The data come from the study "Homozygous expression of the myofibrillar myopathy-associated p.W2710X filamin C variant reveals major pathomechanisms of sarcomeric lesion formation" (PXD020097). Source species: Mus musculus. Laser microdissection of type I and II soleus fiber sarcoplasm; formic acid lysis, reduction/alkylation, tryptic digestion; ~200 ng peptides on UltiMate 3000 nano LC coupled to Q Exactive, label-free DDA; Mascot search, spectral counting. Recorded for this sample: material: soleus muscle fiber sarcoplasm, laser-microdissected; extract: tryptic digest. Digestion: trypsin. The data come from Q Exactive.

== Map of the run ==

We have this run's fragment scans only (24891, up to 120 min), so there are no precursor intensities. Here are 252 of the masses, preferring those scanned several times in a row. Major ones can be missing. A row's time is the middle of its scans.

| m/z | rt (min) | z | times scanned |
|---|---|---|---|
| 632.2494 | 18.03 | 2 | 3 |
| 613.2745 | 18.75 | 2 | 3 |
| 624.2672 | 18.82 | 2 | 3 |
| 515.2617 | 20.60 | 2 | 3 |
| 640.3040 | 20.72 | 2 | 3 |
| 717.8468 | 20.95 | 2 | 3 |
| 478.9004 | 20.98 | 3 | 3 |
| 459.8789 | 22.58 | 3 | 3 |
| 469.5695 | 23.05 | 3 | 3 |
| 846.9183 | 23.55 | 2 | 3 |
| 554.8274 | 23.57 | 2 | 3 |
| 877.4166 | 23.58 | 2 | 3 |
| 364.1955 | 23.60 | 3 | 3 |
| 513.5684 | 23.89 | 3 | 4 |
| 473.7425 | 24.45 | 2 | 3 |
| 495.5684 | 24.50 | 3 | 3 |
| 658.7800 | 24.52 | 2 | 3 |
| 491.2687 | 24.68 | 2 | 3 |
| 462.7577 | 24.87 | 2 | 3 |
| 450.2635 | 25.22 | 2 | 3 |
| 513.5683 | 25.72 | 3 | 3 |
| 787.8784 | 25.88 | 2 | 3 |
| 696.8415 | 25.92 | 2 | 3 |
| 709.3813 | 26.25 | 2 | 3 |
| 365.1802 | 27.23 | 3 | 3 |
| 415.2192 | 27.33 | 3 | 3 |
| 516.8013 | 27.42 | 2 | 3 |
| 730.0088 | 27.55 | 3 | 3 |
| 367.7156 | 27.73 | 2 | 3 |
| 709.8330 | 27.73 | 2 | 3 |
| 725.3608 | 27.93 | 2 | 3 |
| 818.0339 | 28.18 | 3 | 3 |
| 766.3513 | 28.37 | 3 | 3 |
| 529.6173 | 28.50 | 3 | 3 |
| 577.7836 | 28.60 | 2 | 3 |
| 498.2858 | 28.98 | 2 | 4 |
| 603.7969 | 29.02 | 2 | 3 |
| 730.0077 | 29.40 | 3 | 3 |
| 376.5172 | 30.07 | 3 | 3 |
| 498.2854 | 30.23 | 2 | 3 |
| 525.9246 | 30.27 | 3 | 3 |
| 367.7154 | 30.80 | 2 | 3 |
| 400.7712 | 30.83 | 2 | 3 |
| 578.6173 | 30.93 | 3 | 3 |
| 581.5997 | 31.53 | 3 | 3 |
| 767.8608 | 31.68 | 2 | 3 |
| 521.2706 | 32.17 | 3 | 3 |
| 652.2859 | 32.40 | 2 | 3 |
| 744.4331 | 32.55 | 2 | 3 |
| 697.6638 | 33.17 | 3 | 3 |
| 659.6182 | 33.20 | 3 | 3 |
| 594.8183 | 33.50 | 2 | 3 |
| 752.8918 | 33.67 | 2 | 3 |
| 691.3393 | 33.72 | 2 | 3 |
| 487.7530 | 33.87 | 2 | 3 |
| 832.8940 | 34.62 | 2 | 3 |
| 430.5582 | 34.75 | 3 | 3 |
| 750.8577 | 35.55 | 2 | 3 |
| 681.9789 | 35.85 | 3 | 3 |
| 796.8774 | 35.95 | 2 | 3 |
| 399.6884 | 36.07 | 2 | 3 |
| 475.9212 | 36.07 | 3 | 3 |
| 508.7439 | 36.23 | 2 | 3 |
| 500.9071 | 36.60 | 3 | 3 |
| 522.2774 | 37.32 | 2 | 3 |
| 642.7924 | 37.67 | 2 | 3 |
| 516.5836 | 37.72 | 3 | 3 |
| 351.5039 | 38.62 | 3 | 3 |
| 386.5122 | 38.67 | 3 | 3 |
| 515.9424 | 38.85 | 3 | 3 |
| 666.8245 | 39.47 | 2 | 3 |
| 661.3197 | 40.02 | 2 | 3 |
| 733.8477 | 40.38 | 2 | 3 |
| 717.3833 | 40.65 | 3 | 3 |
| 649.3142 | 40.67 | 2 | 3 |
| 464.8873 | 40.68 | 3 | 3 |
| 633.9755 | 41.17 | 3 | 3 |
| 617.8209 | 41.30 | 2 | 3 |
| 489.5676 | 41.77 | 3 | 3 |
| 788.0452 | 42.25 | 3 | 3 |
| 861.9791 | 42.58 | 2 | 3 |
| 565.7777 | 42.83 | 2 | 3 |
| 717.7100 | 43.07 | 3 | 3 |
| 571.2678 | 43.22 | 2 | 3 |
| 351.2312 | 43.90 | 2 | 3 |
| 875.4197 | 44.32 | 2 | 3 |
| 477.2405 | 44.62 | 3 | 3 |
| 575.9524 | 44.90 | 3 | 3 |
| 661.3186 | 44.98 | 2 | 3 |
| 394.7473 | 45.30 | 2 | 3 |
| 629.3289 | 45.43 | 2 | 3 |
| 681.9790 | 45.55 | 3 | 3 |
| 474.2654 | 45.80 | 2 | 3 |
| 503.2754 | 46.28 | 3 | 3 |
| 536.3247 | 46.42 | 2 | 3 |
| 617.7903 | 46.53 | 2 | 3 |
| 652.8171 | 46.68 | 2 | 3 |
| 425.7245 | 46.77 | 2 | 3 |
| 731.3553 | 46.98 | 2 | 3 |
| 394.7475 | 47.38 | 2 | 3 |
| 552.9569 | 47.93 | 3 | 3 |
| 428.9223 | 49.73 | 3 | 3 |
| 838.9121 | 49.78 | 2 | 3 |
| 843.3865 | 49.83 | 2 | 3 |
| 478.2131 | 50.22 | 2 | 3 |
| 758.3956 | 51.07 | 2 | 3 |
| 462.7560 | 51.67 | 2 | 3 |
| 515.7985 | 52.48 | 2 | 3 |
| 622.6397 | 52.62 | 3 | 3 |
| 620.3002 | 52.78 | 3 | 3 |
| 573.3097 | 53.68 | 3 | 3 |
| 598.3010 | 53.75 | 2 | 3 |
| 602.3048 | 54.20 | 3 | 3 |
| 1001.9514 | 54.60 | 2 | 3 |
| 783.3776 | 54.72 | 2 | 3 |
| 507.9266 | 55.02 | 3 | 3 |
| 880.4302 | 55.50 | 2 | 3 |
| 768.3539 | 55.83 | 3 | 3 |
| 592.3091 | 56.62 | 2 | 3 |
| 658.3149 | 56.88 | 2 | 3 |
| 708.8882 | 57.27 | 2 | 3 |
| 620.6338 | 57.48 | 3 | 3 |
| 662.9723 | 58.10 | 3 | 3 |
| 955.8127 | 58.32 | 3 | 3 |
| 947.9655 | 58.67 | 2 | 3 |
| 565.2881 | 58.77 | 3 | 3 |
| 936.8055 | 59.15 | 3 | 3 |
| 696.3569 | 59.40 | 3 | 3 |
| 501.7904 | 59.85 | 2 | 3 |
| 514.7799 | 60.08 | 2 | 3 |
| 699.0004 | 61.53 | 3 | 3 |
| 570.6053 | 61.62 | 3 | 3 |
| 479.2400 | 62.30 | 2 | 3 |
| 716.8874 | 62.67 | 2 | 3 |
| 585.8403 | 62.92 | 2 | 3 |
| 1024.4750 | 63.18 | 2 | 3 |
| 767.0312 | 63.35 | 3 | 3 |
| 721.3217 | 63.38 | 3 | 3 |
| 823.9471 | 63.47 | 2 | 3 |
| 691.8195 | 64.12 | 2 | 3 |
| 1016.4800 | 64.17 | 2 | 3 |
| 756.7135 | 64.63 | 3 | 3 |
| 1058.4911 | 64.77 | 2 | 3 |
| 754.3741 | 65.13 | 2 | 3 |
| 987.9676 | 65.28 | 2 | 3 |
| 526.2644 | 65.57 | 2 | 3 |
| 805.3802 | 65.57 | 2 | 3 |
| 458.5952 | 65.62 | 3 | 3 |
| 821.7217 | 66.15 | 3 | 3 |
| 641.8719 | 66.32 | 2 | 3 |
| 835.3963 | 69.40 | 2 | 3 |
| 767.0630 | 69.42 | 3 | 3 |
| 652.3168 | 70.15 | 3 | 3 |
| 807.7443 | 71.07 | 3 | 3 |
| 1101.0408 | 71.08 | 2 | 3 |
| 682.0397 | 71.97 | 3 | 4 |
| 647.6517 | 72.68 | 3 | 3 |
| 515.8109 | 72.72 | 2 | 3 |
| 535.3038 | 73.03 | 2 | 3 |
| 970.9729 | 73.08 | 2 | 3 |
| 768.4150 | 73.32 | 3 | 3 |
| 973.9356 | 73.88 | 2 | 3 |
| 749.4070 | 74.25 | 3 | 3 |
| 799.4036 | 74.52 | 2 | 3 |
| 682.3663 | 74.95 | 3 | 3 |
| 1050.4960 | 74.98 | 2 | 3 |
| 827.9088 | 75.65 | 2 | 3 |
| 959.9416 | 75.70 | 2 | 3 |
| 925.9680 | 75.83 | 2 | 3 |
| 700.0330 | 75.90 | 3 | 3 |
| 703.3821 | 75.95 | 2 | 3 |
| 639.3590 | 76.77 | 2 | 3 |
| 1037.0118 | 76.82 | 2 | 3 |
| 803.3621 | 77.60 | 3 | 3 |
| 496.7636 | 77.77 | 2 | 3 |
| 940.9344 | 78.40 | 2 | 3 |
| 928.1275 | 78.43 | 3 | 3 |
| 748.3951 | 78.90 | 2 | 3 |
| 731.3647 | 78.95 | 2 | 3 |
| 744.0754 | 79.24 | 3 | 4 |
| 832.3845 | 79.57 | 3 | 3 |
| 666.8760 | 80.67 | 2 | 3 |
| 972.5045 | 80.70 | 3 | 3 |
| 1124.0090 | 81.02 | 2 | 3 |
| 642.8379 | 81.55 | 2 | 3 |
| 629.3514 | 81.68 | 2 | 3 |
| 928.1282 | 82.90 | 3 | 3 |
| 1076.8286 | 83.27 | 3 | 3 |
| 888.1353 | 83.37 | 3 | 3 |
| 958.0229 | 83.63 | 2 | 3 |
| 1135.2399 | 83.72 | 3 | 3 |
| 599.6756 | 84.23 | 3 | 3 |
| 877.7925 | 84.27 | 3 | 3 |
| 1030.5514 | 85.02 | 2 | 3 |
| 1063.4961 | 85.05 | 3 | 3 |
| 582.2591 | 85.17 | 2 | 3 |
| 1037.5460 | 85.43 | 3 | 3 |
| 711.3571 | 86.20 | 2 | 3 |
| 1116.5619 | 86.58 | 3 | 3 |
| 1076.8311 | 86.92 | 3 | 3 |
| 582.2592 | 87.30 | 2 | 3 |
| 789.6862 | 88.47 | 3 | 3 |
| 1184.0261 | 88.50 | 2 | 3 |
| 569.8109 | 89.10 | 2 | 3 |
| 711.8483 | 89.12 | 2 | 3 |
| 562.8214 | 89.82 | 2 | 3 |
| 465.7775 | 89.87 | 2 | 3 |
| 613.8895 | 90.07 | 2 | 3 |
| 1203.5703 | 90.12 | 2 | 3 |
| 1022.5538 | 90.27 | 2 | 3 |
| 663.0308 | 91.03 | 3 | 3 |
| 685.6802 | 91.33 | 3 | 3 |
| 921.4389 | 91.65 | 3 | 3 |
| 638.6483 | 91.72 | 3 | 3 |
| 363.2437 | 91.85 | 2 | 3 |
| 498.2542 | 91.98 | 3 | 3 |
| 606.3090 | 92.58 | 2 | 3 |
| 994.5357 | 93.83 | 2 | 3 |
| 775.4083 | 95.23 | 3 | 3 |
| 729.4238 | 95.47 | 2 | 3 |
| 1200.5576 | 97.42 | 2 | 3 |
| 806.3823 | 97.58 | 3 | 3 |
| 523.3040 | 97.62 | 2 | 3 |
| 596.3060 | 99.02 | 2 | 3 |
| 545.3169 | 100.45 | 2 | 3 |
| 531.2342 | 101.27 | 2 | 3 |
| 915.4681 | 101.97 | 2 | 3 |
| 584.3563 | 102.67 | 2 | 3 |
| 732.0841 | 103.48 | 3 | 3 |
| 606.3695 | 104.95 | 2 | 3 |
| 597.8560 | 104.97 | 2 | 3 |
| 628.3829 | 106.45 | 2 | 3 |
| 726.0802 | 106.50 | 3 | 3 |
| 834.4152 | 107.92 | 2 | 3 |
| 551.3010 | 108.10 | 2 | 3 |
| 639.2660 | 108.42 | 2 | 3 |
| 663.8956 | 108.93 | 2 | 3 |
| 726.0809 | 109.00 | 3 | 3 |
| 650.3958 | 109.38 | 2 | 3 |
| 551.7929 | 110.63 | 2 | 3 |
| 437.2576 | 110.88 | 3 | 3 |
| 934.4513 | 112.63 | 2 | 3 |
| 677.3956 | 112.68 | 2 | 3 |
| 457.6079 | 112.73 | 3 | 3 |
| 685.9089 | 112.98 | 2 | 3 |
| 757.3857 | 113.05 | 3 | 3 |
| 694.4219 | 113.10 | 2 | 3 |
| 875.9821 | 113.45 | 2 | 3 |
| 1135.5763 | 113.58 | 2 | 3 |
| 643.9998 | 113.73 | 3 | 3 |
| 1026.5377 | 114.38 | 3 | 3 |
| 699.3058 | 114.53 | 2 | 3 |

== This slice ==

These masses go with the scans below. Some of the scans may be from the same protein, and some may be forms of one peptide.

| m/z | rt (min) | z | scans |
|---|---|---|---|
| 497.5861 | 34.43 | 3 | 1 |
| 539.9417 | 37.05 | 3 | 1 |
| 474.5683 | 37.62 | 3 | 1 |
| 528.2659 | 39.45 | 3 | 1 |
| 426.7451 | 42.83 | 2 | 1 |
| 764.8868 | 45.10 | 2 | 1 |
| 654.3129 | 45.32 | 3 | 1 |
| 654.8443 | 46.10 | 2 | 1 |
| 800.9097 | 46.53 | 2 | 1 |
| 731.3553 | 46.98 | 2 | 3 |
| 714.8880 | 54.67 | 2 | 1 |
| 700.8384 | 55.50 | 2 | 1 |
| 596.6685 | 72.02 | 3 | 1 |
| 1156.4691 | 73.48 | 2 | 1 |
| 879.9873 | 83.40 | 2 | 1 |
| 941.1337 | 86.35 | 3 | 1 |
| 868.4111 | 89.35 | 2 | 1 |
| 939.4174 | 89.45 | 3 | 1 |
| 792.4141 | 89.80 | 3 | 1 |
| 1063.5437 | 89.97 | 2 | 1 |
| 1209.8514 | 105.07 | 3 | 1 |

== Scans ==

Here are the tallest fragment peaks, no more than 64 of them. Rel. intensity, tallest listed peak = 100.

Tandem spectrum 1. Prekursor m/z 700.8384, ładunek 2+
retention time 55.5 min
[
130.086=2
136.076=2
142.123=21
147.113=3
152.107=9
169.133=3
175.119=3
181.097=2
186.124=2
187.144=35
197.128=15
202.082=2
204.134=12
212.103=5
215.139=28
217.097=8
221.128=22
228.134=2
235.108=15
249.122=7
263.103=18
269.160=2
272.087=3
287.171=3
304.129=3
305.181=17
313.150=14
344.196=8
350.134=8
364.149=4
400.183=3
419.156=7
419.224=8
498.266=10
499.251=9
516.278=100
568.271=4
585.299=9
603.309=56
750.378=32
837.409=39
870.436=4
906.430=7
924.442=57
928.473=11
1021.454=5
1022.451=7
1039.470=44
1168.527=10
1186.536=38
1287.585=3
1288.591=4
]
First choice: LTFDSSFSPNTGK [secure, 99%]
Assignments: 130.086 is y_1-NH3; 147.113 is y_1; 186.124 is y_2-H2O; 187.144 is a_2; 197.128 is b_2-H2O; 204.134 is y_2; 212.103 is internal PN; 215.139 is b_2; 217.097 is internal SF-H2O; 221.128 is internal TF-CO; 235.108 is internal SF; 249.122 is internal TF; 263.103 is internal FD; 287.171 is y_3-H2O; 305.181 is y_3; 313.150 is internal PNT; 344.196 is b_3-H2O; 350.134 is internal FDS; 364.149 is internal TFD; 400.183 is internal SPNT; 419.224 is y_4; 498.266 is y_5-H2O; 499.251 is y_5-NH3; 516.278 is y_5; 585.299 is y_6-H2O; 603.309 is y_6; 750.378 is y_7; 837.409 is y_8; 906.430 is y_9-H2O; 924.442 is y_9; 1021.454 is y_10-H2O; 1022.451 is y_10-NH3; 1039.470 is y_10; 1168.527 is y_11-H2O; 1186.536 is y_11; 1287.585 is y_12; 1288.591 is y_12 isotope

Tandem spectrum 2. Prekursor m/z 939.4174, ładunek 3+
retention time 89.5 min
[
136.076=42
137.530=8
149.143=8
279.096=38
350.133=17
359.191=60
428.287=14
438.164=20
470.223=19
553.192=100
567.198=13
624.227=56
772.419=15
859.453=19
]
First choice: (pyro)-QYYDAIC(cam)SGEIC(cam)NTEGISSVVQPDK [probable, 90%]
Assignments: 136.076 is immonium Y; 279.096 is internal YD; 350.133 is internal YDA; 359.191 is y_3; 438.164 is b_3; 470.223 is y_4-NH3; 553.192 is b_4; 624.227 is b_5; 772.419 is y_7; 859.453 is y_8

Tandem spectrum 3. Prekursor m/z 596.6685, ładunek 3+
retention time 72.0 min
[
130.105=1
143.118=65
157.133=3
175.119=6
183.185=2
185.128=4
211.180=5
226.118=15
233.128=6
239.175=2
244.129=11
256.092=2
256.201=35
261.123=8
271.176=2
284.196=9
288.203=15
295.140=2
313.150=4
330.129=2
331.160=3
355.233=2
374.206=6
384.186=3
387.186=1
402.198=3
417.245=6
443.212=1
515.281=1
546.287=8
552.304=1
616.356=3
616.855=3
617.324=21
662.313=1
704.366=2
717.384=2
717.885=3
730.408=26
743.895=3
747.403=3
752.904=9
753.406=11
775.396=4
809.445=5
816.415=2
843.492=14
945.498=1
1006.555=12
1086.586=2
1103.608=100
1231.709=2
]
First choice: (cam)-ILASDKPYILAEELR [probable, 90%]
Assignments: 143.118 is a_1; 157.133 is internal LA-CO; 175.119 is y_1; 185.128 is internal LA; 233.128 is internal PY-CO; 244.129 is internal DK; 256.201 is a_2; 261.123 is internal PY; 271.176 is y_2-NH3; 284.196 is b_2; 288.203 is y_2; 313.150 is internal SDK-H2O; 330.129 is internal AEE; 331.160 is internal SDK; 355.233 is b_3; 374.206 is internal PYI; 387.186 is internal LASD; 402.198 is internal ASDK; 417.245 is y_3; 443.212 is internal LAEE; 546.287 is y_4; 552.304 is y_9++; 616.356 is y_10++; 616.855 is y_10++ isotope; 617.324 is y_5; 717.384 is y_12++; 717.885 is y_12++ isotope; 730.408 is y_6; 743.895 is y_13-H2O++; 752.904 is y_13++; 753.406 is y_13++ isotope; 809.445 is y_14++; 843.492 is y_7; 945.498 is b_8; 1006.555 is y_8; 1086.586 is y_9-NH3; 1103.608 is y_9; 1231.709 is y_10

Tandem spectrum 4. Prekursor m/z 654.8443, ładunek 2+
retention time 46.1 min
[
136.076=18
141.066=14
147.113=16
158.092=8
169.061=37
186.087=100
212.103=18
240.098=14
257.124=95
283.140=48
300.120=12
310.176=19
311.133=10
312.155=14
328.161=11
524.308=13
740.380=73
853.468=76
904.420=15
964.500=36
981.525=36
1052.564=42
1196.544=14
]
First choice: ANAAQLSETLYK [secure, 99%]
Assignments: 136.076 is immonium Y; 147.113 is y_1; 158.092 is a_2; 169.061 is b_2-NH3; 186.087 is b_2; 240.098 is b_3-NH3; 257.124 is b_3; 310.176 is y_2; 311.133 is b_4-NH3; 328.161 is b_4; 524.308 is y_4; 740.380 is y_6; 853.468 is y_7; 964.500 is y_8-NH3; 981.525 is y_8; 1052.564 is y_9

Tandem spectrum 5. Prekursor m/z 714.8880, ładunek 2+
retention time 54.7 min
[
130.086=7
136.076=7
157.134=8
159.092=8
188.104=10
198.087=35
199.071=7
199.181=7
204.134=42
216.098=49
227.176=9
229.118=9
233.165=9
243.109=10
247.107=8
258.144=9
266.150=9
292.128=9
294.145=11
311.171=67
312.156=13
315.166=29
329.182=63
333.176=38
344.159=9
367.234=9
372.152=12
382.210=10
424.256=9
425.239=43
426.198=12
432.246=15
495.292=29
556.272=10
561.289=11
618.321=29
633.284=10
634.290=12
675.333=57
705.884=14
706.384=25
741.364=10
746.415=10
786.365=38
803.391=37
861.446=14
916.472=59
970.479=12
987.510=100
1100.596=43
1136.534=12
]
First choice: QSILAIQNEVEK(cam) [outside chance, 35%] or QSILAIQNEVE(cam)K [outside chance, 35%]
Assignments (top candidate): 188.104 is a_2; 198.087 is b_2-H2O; 199.071 is b_2-NH3; 199.181 is internal IL-CO; 204.134 is y_1; 216.098 is b_2; 227.176 is internal IL; 229.118 is internal EV; 243.109 is internal QN; 311.171 is b_3-H2O; 312.156 is b_3-NH3; 315.166 is y_2-H2O; 329.182 is b_3; 333.176 is y_2; 372.152 is internal QNE; 424.256 is b_4-H2O; 425.239 is b_4-NH3; 432.246 is y_3; 495.292 is b_5-H2O; 561.289 is y_4; 675.333 is y_5; 705.884 is p-H2O++; 786.365 is y_6-NH3; 803.391 is y_6; 916.472 is y_7; 970.479 is y_8-NH3; 987.510 is y_8; 1100.596 is y_9

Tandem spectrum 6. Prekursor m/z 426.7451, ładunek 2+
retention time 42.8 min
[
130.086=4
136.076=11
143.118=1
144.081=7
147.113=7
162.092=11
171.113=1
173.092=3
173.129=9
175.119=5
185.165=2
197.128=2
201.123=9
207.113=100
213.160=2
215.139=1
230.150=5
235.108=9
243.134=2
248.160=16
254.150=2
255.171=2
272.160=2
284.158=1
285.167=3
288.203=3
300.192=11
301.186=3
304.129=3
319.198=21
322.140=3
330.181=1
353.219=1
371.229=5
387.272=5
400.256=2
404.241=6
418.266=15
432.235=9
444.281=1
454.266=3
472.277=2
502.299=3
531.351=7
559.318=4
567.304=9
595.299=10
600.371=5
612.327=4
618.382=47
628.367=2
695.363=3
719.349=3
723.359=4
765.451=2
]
First choice: SFSLVATK [secure, 99%]
Assignments: 130.086 is y_1-NH3; 143.118 is internal VA-CO; 147.113 is y_1; 171.113 is internal VA; 173.092 is internal AT; 185.165 is internal LV-CO; 201.123 is y_4-NH3++; 207.113 is a_2; 213.160 is internal LV; 230.150 is y_2-H2O; 235.108 is b_2; 248.160 is y_2; 254.150 is internal VAT-H2O; 272.160 is internal VAT; 300.192 is internal SLV; 301.186 is y_3-H2O; 304.129 is b_3-H2O; 319.198 is y_3; 322.140 is b_3; 371.229 is internal SLVA; 400.256 is y_4-H2O; 418.266 is y_4; 531.351 is y_5; 600.371 is y_6-H2O; 618.382 is y_6; 765.451 is y_7

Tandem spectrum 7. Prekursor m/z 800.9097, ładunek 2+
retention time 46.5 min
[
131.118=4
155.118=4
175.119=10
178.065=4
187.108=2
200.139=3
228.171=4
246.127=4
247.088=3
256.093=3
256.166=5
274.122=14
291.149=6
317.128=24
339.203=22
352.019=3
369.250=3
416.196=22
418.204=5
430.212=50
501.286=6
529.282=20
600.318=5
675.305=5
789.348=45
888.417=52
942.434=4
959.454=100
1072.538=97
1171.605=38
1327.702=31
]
First choice: IC(cam)K(fo)VLAVNQENER [probable, 90%]
Assignments: 175.119 is y_1; 228.171 is internal K(fo)V-CO; 246.127 is a_2; 256.166 is internal K(fo)V; 274.122 is b_2; 317.128 is internal C(cam)K(fo); 369.250 is internal K(fo)VL; 416.196 is internal C(cam)K(fo)V; 418.204 is y_3; 430.212 is b_3; 501.286 is a_4; 529.282 is b_4; 675.305 is y_5; 789.348 is y_6; 888.417 is y_7; 942.434 is y_8-NH3; 959.454 is y_8; 1072.538 is y_9; 1171.605 is y_10; 1327.702 is y_11

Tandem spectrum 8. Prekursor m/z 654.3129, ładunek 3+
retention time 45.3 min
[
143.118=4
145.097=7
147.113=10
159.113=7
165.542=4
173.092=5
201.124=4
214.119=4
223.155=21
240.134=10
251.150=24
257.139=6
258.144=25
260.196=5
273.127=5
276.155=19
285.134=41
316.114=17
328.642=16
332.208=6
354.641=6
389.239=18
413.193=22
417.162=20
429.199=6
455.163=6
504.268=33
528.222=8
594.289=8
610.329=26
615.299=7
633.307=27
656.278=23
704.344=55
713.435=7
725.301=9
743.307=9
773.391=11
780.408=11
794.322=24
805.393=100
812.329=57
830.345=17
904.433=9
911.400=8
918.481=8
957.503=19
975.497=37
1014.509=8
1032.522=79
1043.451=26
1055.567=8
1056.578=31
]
First choice: FHQDQSSVGGLTAEDIEK [secure, 99%]
Assignments: 145.097 is internal TA-CO; 147.113 is y_1; 173.092 is internal TA; 214.119 is internal VGG; 257.139 is a_2; 258.144 is y_2-H2O; 276.155 is y_2; 285.134 is b_2; 316.114 is internal AED; 328.642 is b_5++; 389.239 is y_3; 413.193 is b_3; 417.162 is internal TAED; 429.199 is internal AEDI; 504.268 is y_4; 528.222 is b_4; 615.299 is y_5-H2O; 633.307 is y_5; 656.278 is b_5; 704.344 is y_6; 725.301 is b_6-H2O; 743.307 is b_6; 805.393 is y_7; 812.329 is b_7-H2O; 830.345 is b_7; 911.400 is b_8-H2O; 918.481 is y_8; 975.497 is y_9; 1014.509 is y_10-H2O; 1032.522 is y_10; 1043.451 is b_10

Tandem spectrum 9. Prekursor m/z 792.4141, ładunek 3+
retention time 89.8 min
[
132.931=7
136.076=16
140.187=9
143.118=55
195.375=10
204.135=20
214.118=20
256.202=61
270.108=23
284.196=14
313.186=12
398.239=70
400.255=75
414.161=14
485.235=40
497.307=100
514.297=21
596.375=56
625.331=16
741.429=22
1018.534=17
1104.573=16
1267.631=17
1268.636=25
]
First choice: no reliable match

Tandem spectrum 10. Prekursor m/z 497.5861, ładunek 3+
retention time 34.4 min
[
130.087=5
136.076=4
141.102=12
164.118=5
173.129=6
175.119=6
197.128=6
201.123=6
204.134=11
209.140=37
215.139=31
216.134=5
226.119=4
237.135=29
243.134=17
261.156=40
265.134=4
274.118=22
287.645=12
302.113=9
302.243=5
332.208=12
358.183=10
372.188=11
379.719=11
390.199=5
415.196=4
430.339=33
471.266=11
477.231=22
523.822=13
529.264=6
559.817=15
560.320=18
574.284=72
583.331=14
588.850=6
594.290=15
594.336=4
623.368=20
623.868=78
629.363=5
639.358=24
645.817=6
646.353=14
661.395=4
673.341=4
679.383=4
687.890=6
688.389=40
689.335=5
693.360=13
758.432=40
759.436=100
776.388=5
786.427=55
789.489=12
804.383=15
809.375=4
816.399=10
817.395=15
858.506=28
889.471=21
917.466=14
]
First choice: ISNRPAFMPSEGK(cam) [favoured, 65%] or ISNRPAFMPSE(cam)GK [outside chance, 5%]
Assignments (top candidate): 173.129 is a_2; 201.123 is b_2; 204.134 is y_1; 261.156 is y_2; 287.645 is y_5++; 358.183 is internal SNR; 372.188 is y_3-H2O; 390.199 is y_3; 471.266 is b_4; 477.231 is y_4; 574.284 is y_5; 639.358 is b_6; 645.817 is y_11++; 689.335 is y_12++; 758.432 is a_7; 786.427 is b_7; 889.471 is a_8; 917.466 is b_8

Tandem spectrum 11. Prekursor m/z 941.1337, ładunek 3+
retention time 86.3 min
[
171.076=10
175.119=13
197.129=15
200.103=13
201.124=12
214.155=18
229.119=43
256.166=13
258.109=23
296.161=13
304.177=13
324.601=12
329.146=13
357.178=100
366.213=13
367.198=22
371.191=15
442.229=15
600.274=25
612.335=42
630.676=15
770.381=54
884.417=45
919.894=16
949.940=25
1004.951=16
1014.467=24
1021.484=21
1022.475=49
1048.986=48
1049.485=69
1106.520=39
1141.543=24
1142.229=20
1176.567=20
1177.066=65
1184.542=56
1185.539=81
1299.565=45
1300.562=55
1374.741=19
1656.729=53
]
First choice: VEQIAAIAQELNELDYHD(-h2o)AVNVNDR [outside chance, 30%] or VEQIAAIAQELNELDYHDAVNVND(-h2o)R [outside chance, 5%]
Assignments (top candidate): 175.119 is y_1; 200.103 is internal AQ; 201.124 is a_2; 229.119 is b_2; 256.166 is internal IAA; 258.109 is internal EQ; 329.146 is internal AQE; 357.178 is b_3; 371.191 is internal EQI; 442.229 is internal EQIA; 600.274 is y_5-NH3; 612.335 is b_6; 770.381 is y_7-NH3; 884.417 is y_8; 1004.951 is y_17-NH3++; 1021.484 is y_9; 1048.986 is y_18++; 1049.485 is y_18++ isotope; 1176.567 is y_21++; 1184.542 is y_10; 1185.539 is y_10 isotope; 1299.565 is y_11; 1300.562 is y_11 isotope

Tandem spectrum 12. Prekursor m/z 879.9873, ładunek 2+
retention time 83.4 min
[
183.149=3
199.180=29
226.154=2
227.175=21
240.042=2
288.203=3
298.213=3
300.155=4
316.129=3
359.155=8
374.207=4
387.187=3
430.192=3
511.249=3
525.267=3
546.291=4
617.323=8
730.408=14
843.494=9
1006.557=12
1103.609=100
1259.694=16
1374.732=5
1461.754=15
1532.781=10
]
Against scan 3, this peptide measures about 29.02 Da lighter. Shared peaks include scan 3's y_2, y_4, y_5, y_6, y_7, y_8 and y_9.
First choice: ILASDK(fo)PYILAEELR [probable, 90%]
Assignments: 199.180 is a_2; 227.175 is b_2; 288.203 is y_2; 298.213 is b_3; 359.155 is internal SDK(fo); 374.207 is internal PYI; 387.187 is internal LASD; 430.192 is internal ASDK(fo); 546.291 is y_4; 617.323 is y_5; 730.408 is y_6; 843.494 is y_7; 1006.557 is y_8; 1103.609 is y_9; 1259.694 is y_10; 1374.732 is y_11; 1461.754 is y_12; 1532.781 is y_13

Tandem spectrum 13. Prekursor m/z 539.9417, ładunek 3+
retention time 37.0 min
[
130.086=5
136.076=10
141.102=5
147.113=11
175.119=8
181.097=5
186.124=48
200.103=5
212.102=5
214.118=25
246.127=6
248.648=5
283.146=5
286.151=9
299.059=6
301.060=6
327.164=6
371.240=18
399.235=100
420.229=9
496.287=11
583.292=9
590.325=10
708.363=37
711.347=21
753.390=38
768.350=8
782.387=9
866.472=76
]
First choice: RELPPDQAQYC(cam)IK [secure, 99%]
Assignments: 130.086 is y_1-NH3; 136.076 is immonium Y; 147.113 is y_1; 200.103 is internal QA; 248.648 is b_4++; 286.151 is b_2; 371.240 is a_3; 399.235 is b_3; 420.229 is y_3; 496.287 is b_4; 583.292 is y_4; 708.363 is b_6; 711.347 is y_5; 782.387 is y_6

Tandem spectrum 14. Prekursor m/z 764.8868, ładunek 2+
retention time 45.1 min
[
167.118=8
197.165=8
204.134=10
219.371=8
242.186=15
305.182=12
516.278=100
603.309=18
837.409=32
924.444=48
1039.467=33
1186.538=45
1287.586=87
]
Relative to scan 1, this peptide measures about 128.10 Da heavier. The peaks in common include that scan's y_3, y_5, y_6, y_8, y_9, y_10, y_11 and y_12.
First choice: KLTFDSSFSPNTGK [secure, 99%]
Assignments: 204.134 is y_2; 242.186 is b_2; 305.182 is y_3; 516.278 is y_5; 603.309 is y_6; 837.409 is y_8; 924.444 is y_9; 1039.467 is y_10; 1186.538 is y_11; 1287.586 is y_12

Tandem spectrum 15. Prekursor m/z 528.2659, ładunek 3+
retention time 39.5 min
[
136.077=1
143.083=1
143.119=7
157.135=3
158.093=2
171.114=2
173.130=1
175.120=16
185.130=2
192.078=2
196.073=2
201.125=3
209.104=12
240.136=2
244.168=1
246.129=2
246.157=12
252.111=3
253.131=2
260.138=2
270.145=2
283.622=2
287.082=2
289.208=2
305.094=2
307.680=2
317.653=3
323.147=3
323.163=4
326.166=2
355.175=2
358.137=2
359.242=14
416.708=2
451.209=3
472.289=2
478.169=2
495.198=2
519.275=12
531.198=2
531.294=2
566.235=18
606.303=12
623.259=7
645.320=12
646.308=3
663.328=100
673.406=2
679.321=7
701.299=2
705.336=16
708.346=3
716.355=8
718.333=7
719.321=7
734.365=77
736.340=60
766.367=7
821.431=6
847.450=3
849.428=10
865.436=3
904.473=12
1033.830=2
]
First choice: AHNQDLGLAGSC(cam)LAR [secure, 99%]
Assignments: 143.119 is internal LG-CO; 157.135 is internal LA-CO; 158.093 is y_1-NH3; 171.114 is internal LG; 175.120 is y_1; 185.130 is internal LA; 209.104 is b_2; 246.157 is y_2; 252.111 is internal HN; 260.138 is y_4++; 283.622 is b_5++; 287.082 is internal GSC(cam)-H2O; 305.094 is internal GSC(cam); 323.147 is b_3; 323.163 is y_6-H2O++; 358.137 is internal NQD; 359.242 is y_3; 416.708 is b_8-NH3++; 451.209 is b_4; 495.198 is internal HNQD; 519.275 is y_4; 566.235 is b_5; 606.303 is y_5; 645.320 is y_6-H2O; 646.308 is y_6-NH3; 663.328 is y_6; 679.321 is b_6; 708.346 is a_7; 716.355 is y_7-H2O; 718.333 is b_7-H2O; 719.321 is b_7-NH3; 734.365 is y_7; 736.340 is b_7; 821.431 is a_8; 847.450 is y_8; 849.428 is b_8; 904.473 is y_9

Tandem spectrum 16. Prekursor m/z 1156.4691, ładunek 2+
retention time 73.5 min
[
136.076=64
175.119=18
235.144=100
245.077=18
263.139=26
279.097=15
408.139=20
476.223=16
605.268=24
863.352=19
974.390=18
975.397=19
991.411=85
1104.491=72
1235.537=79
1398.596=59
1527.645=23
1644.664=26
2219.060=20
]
First choice: YVYDEDEYMIQEEEWDR [secure, 99%]
Assignments: 136.076 is immonium Y; 175.119 is y_1; 235.144 is a_2; 245.077 is internal DE; 263.139 is b_2; 279.097 is internal YD; 408.139 is internal YDE; 476.223 is y_3; 605.268 is y_4; 863.352 is y_6; 974.390 is y_7-NH3; 975.397 is y_7-NH3 isotope; 991.411 is y_7; 1104.491 is y_8; 1235.537 is y_9; 1398.596 is y_10; 1527.645 is y_11

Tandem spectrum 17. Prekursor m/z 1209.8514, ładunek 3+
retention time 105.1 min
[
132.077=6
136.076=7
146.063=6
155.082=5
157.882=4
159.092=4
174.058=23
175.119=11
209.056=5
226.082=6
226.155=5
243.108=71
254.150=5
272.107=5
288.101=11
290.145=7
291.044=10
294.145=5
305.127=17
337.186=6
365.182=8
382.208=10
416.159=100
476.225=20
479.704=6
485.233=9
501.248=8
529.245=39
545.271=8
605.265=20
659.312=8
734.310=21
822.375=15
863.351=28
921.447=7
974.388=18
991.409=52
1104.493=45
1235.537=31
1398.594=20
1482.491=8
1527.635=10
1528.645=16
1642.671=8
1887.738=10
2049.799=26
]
Against scan 16, the neutral mass is about 1315.61 Da heavier. Recurring here: that scan's y_3, y_4, y_6, y_7, y_8, y_9, y_10 and y_11.
First choice: (ac)-MNQIEPGVQYNYVYDEDEYMIQEEEWDR [probable, 90%]
Assignments: 136.076 is immonium Y; 146.063 is a_1; 155.082 is internal PG; 159.092 is immonium W; 174.058 is b_1; 175.119 is y_1; 243.108 is internal NQ; 254.150 is internal PGV; 288.101 is b_2; 290.145 is y_2; 382.208 is internal PGVQ; 416.159 is b_3; 476.225 is y_3; 485.233 is internal NQIE; 501.248 is a_4; 529.245 is b_4; 545.271 is internal PGVQY; 605.265 is y_4; 659.312 is internal PGVQYN; 734.310 is y_5; 863.351 is y_6; 974.388 is y_7-NH3; 991.409 is y_7; 1104.493 is y_8; 1235.537 is y_9; 1398.594 is y_10; 1527.635 is y_11; 1528.645 is y_11 isotope; 1642.671 is y_12; 2049.799 is y_15

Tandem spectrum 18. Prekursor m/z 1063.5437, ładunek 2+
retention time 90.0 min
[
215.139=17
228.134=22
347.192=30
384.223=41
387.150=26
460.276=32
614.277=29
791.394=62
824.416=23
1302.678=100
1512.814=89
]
First choice: LNK(fo)DDPIGNINLAMEIAEK [outside chance, 35%]
Assignments: 228.134 is b_2; 347.192 is y_3; 384.223 is b_3; 387.150 is internal K(fo)DD; 460.276 is y_4; 614.277 is b_5; 791.394 is y_7; 824.416 is b_7; 1302.678 is y_12; 1512.814 is y_14

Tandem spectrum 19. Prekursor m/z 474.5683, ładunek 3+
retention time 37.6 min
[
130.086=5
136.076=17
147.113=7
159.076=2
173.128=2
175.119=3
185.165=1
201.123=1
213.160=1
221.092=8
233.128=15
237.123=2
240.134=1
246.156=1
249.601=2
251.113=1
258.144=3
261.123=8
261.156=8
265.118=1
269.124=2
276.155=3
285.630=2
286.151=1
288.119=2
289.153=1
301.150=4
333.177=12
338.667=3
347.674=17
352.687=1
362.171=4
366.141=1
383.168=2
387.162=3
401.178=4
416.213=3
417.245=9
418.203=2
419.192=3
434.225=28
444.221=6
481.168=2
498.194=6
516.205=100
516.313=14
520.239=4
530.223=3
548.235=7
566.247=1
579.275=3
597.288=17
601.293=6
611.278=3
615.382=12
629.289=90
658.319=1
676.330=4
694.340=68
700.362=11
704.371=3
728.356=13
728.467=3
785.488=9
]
First choice: ERDDLVPYTGEK [secure, 98%]
Assignments: 130.086 is y_1-NH3; 136.076 is immonium Y; 147.113 is y_1; 159.076 is internal TG; 185.165 is internal LV-CO; 213.160 is internal LV; 233.128 is internal PY-CO; 237.123 is internal YT-CO; 249.601 is b_4-H2O++; 258.144 is y_2-H2O; 261.123 is internal PY; 265.118 is internal YT; 269.124 is b_2-NH3; 276.155 is y_2; 286.151 is b_2; 288.119 is internal TGE; 333.177 is y_3; 338.667 is y_6-H2O++; 347.674 is y_6++; 362.171 is internal PYT; 383.168 is b_3-H2O; 387.162 is internal RDD; 401.178 is b_3; 416.213 is y_4-H2O; 419.192 is internal PYTG; 434.225 is y_4; 498.194 is b_4-H2O; 516.205 is b_4; 548.235 is internal PYTGE; 579.275 is y_5-H2O; 597.288 is y_5; 601.293 is a_5; 611.278 is b_5-H2O; 629.289 is b_5; 676.330 is y_6-H2O; 694.340 is y_6; 700.362 is a_6; 728.356 is b_6

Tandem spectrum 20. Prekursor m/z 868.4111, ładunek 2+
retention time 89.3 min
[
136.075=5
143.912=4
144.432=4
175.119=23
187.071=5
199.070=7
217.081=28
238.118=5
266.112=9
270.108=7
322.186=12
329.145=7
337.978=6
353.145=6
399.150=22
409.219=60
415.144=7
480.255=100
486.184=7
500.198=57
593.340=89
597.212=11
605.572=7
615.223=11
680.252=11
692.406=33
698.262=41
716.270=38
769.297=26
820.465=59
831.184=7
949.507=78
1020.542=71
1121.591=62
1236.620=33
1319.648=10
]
First choice: E(-h2o)TADTDTAEQVIASFR [outside chance, 30%] or ET(-h2o)ADTDTAEQVIASFR [outside chance, 30%] or ETADT(-h2o)DTAEQVIASFR [outside chance, 15%] or ETAD(-h2o)TDTAEQVIASFR [outside chance, 10%]
Assignments (top candidate): 175.119 is y_1; 187.071 is internal AD; 199.070 is internal DT-H2O; 217.081 is internal DT; 266.112 is b_3-H2O; 322.186 is y_2; 329.145 is internal AEQ; 399.150 is b_4; 409.219 is y_3; 480.255 is y_4; 500.198 is b_5; 593.340 is y_5; 597.212 is b_6-H2O; 615.223 is b_6; 692.406 is y_6; 698.262 is b_7-H2O; 716.270 is b_7; 769.297 is b_8-H2O; 820.465 is y_7; 949.507 is y_8; 1020.542 is y_9; 1121.591 is y_10; 1236.620 is y_11; 1319.648 is y_12-H2O

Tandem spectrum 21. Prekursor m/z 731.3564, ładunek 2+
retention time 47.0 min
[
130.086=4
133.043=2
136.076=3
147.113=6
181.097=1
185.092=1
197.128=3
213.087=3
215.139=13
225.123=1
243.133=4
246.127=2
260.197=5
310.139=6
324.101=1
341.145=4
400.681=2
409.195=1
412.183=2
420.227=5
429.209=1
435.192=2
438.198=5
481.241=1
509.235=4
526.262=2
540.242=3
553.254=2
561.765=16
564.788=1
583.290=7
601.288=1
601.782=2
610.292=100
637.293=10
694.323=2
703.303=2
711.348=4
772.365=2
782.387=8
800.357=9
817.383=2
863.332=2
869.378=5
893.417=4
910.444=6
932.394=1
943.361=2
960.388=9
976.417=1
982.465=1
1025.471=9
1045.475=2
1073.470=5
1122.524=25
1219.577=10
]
Compared with scan 13, the neutral mass is about 156.11 Da lighter. Recurring here: scan 13's y_1, y_3, y_4, y_5 and y_6. Moved by the same mass: scan 13's b_3 to 243.133 (b_2 here).
First choice: ELPPDQAQYC(cam)IK [secure, 99%]
Assignments: 130.086 is y_1-NH3; 133.043 is immonium C(cam); 136.076 is immonium Y; 147.113 is y_1; 185.092 is internal PD-CO; 213.087 is internal PD; 215.139 is a_2; 225.123 is b_2-H2O; 243.133 is b_2; 260.197 is y_2; 310.139 is internal PPD; 324.101 is internal YC(cam); 341.145 is internal PDQ; 412.183 is internal PDQA; 420.227 is y_3; 438.198 is internal PPDQ; 509.235 is internal PPDQA; 540.242 is internal PDQAQ; 553.254 is y_9-NH3++; 561.765 is y_9++; 583.290 is y_4; 601.288 is y_10-H2O++; 601.782 is y_10-NH3++; 610.292 is y_10++; 637.293 is internal PPDQAQ; 694.323 is y_5-NH3; 703.303 is internal PDQAQY; 711.348 is y_5; 782.387 is y_6; 893.417 is y_7-NH3; 910.444 is y_7; 1025.471 is y_8; 1122.524 is y_9; 1219.577 is y_10

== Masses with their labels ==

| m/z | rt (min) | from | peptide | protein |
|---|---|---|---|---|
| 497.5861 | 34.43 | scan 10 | ISNRPAFMPSEGK(cam) (uncertain) | Actn2, if the peptide is right |
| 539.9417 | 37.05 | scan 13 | RELPPDQAQYC(cam)IK | Actn2 |
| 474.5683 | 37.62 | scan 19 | ERDDLVPYTGEK | Tmod4 |
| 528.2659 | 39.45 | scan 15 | AHNQDLGLAGSC(cam)LAR | Col4a2 |
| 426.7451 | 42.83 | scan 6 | SFSLVATK | Tmod4 |
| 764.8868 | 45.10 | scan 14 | KLTFDSSFSPNTGK | Vdac1 |
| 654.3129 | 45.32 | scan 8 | FHQDQSSVGGLTAEDIEK | Coq8a |
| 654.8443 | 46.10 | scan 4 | ANAAQLSETLYK | Nrap |
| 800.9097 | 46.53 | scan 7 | IC(cam)K(fo)VLAVNQENER | Actn2 |
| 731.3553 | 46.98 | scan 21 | ELPPDQAQYC(cam)IK | Actn2 |
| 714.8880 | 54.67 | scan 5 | QSILAIQNEVEK(cam) (only a guess) | Actn2, if the peptide is right |
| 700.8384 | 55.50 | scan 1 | LTFDSSFSPNTGK | Vdac1 |
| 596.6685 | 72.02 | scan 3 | (cam)-ILASDKPYILAEELR | Actn2 |
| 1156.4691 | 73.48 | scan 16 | YVYDEDEYMIQEEEWDR | Actn2 |
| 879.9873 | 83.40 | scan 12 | ILASDK(fo)PYILAEELR | Actn2 |
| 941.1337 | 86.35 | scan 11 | VEQIAAIAQELNELDYHD(-h2o)AVNVNDR (only a guess) | Actn2, if the peptide is right |
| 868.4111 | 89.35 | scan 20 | E(-h2o)TADTDTAEQVIASFR (site uncertain) | Actn2 |
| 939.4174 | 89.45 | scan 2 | (pyro)-QYYDAIC(cam)SGEIC(cam)NTEGISSVVQPDK | Tmod4 |
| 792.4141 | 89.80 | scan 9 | unassigned | - |
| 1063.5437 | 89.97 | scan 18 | LNK(fo)DDPIGNINLAMEIAEK (only a guess) | Actn2, if the peptide is right |
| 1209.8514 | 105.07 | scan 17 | (ac)-MNQIEPGVQYNYVYDEDEYMIQEEEWDR | Actn2 |

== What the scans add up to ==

- Scans 1 and 14: 2 peptides of Non-selective voltage-gated ion channel VDAC1 (Vdac1, Q60932). These scans cover residues 109-122 of its 296 residues.
- Scans 2, 6 and 19: 3 peptides of Tropomodulin-4 (Tmod4, Q9JLH8). These scans cover residues 81-92, 145-169 and 228-235 of its 345 residues.
- Scans 3, 7, 12, 13, 16, 17, 20 and 21: 7 peptides of Alpha-actinin-2 (Actn2, Q9JI91). These scans cover residues 1-28, 269-281 and 821-864 of its 894 residues. Scans 5, 10, 11 and 18 may belong here too.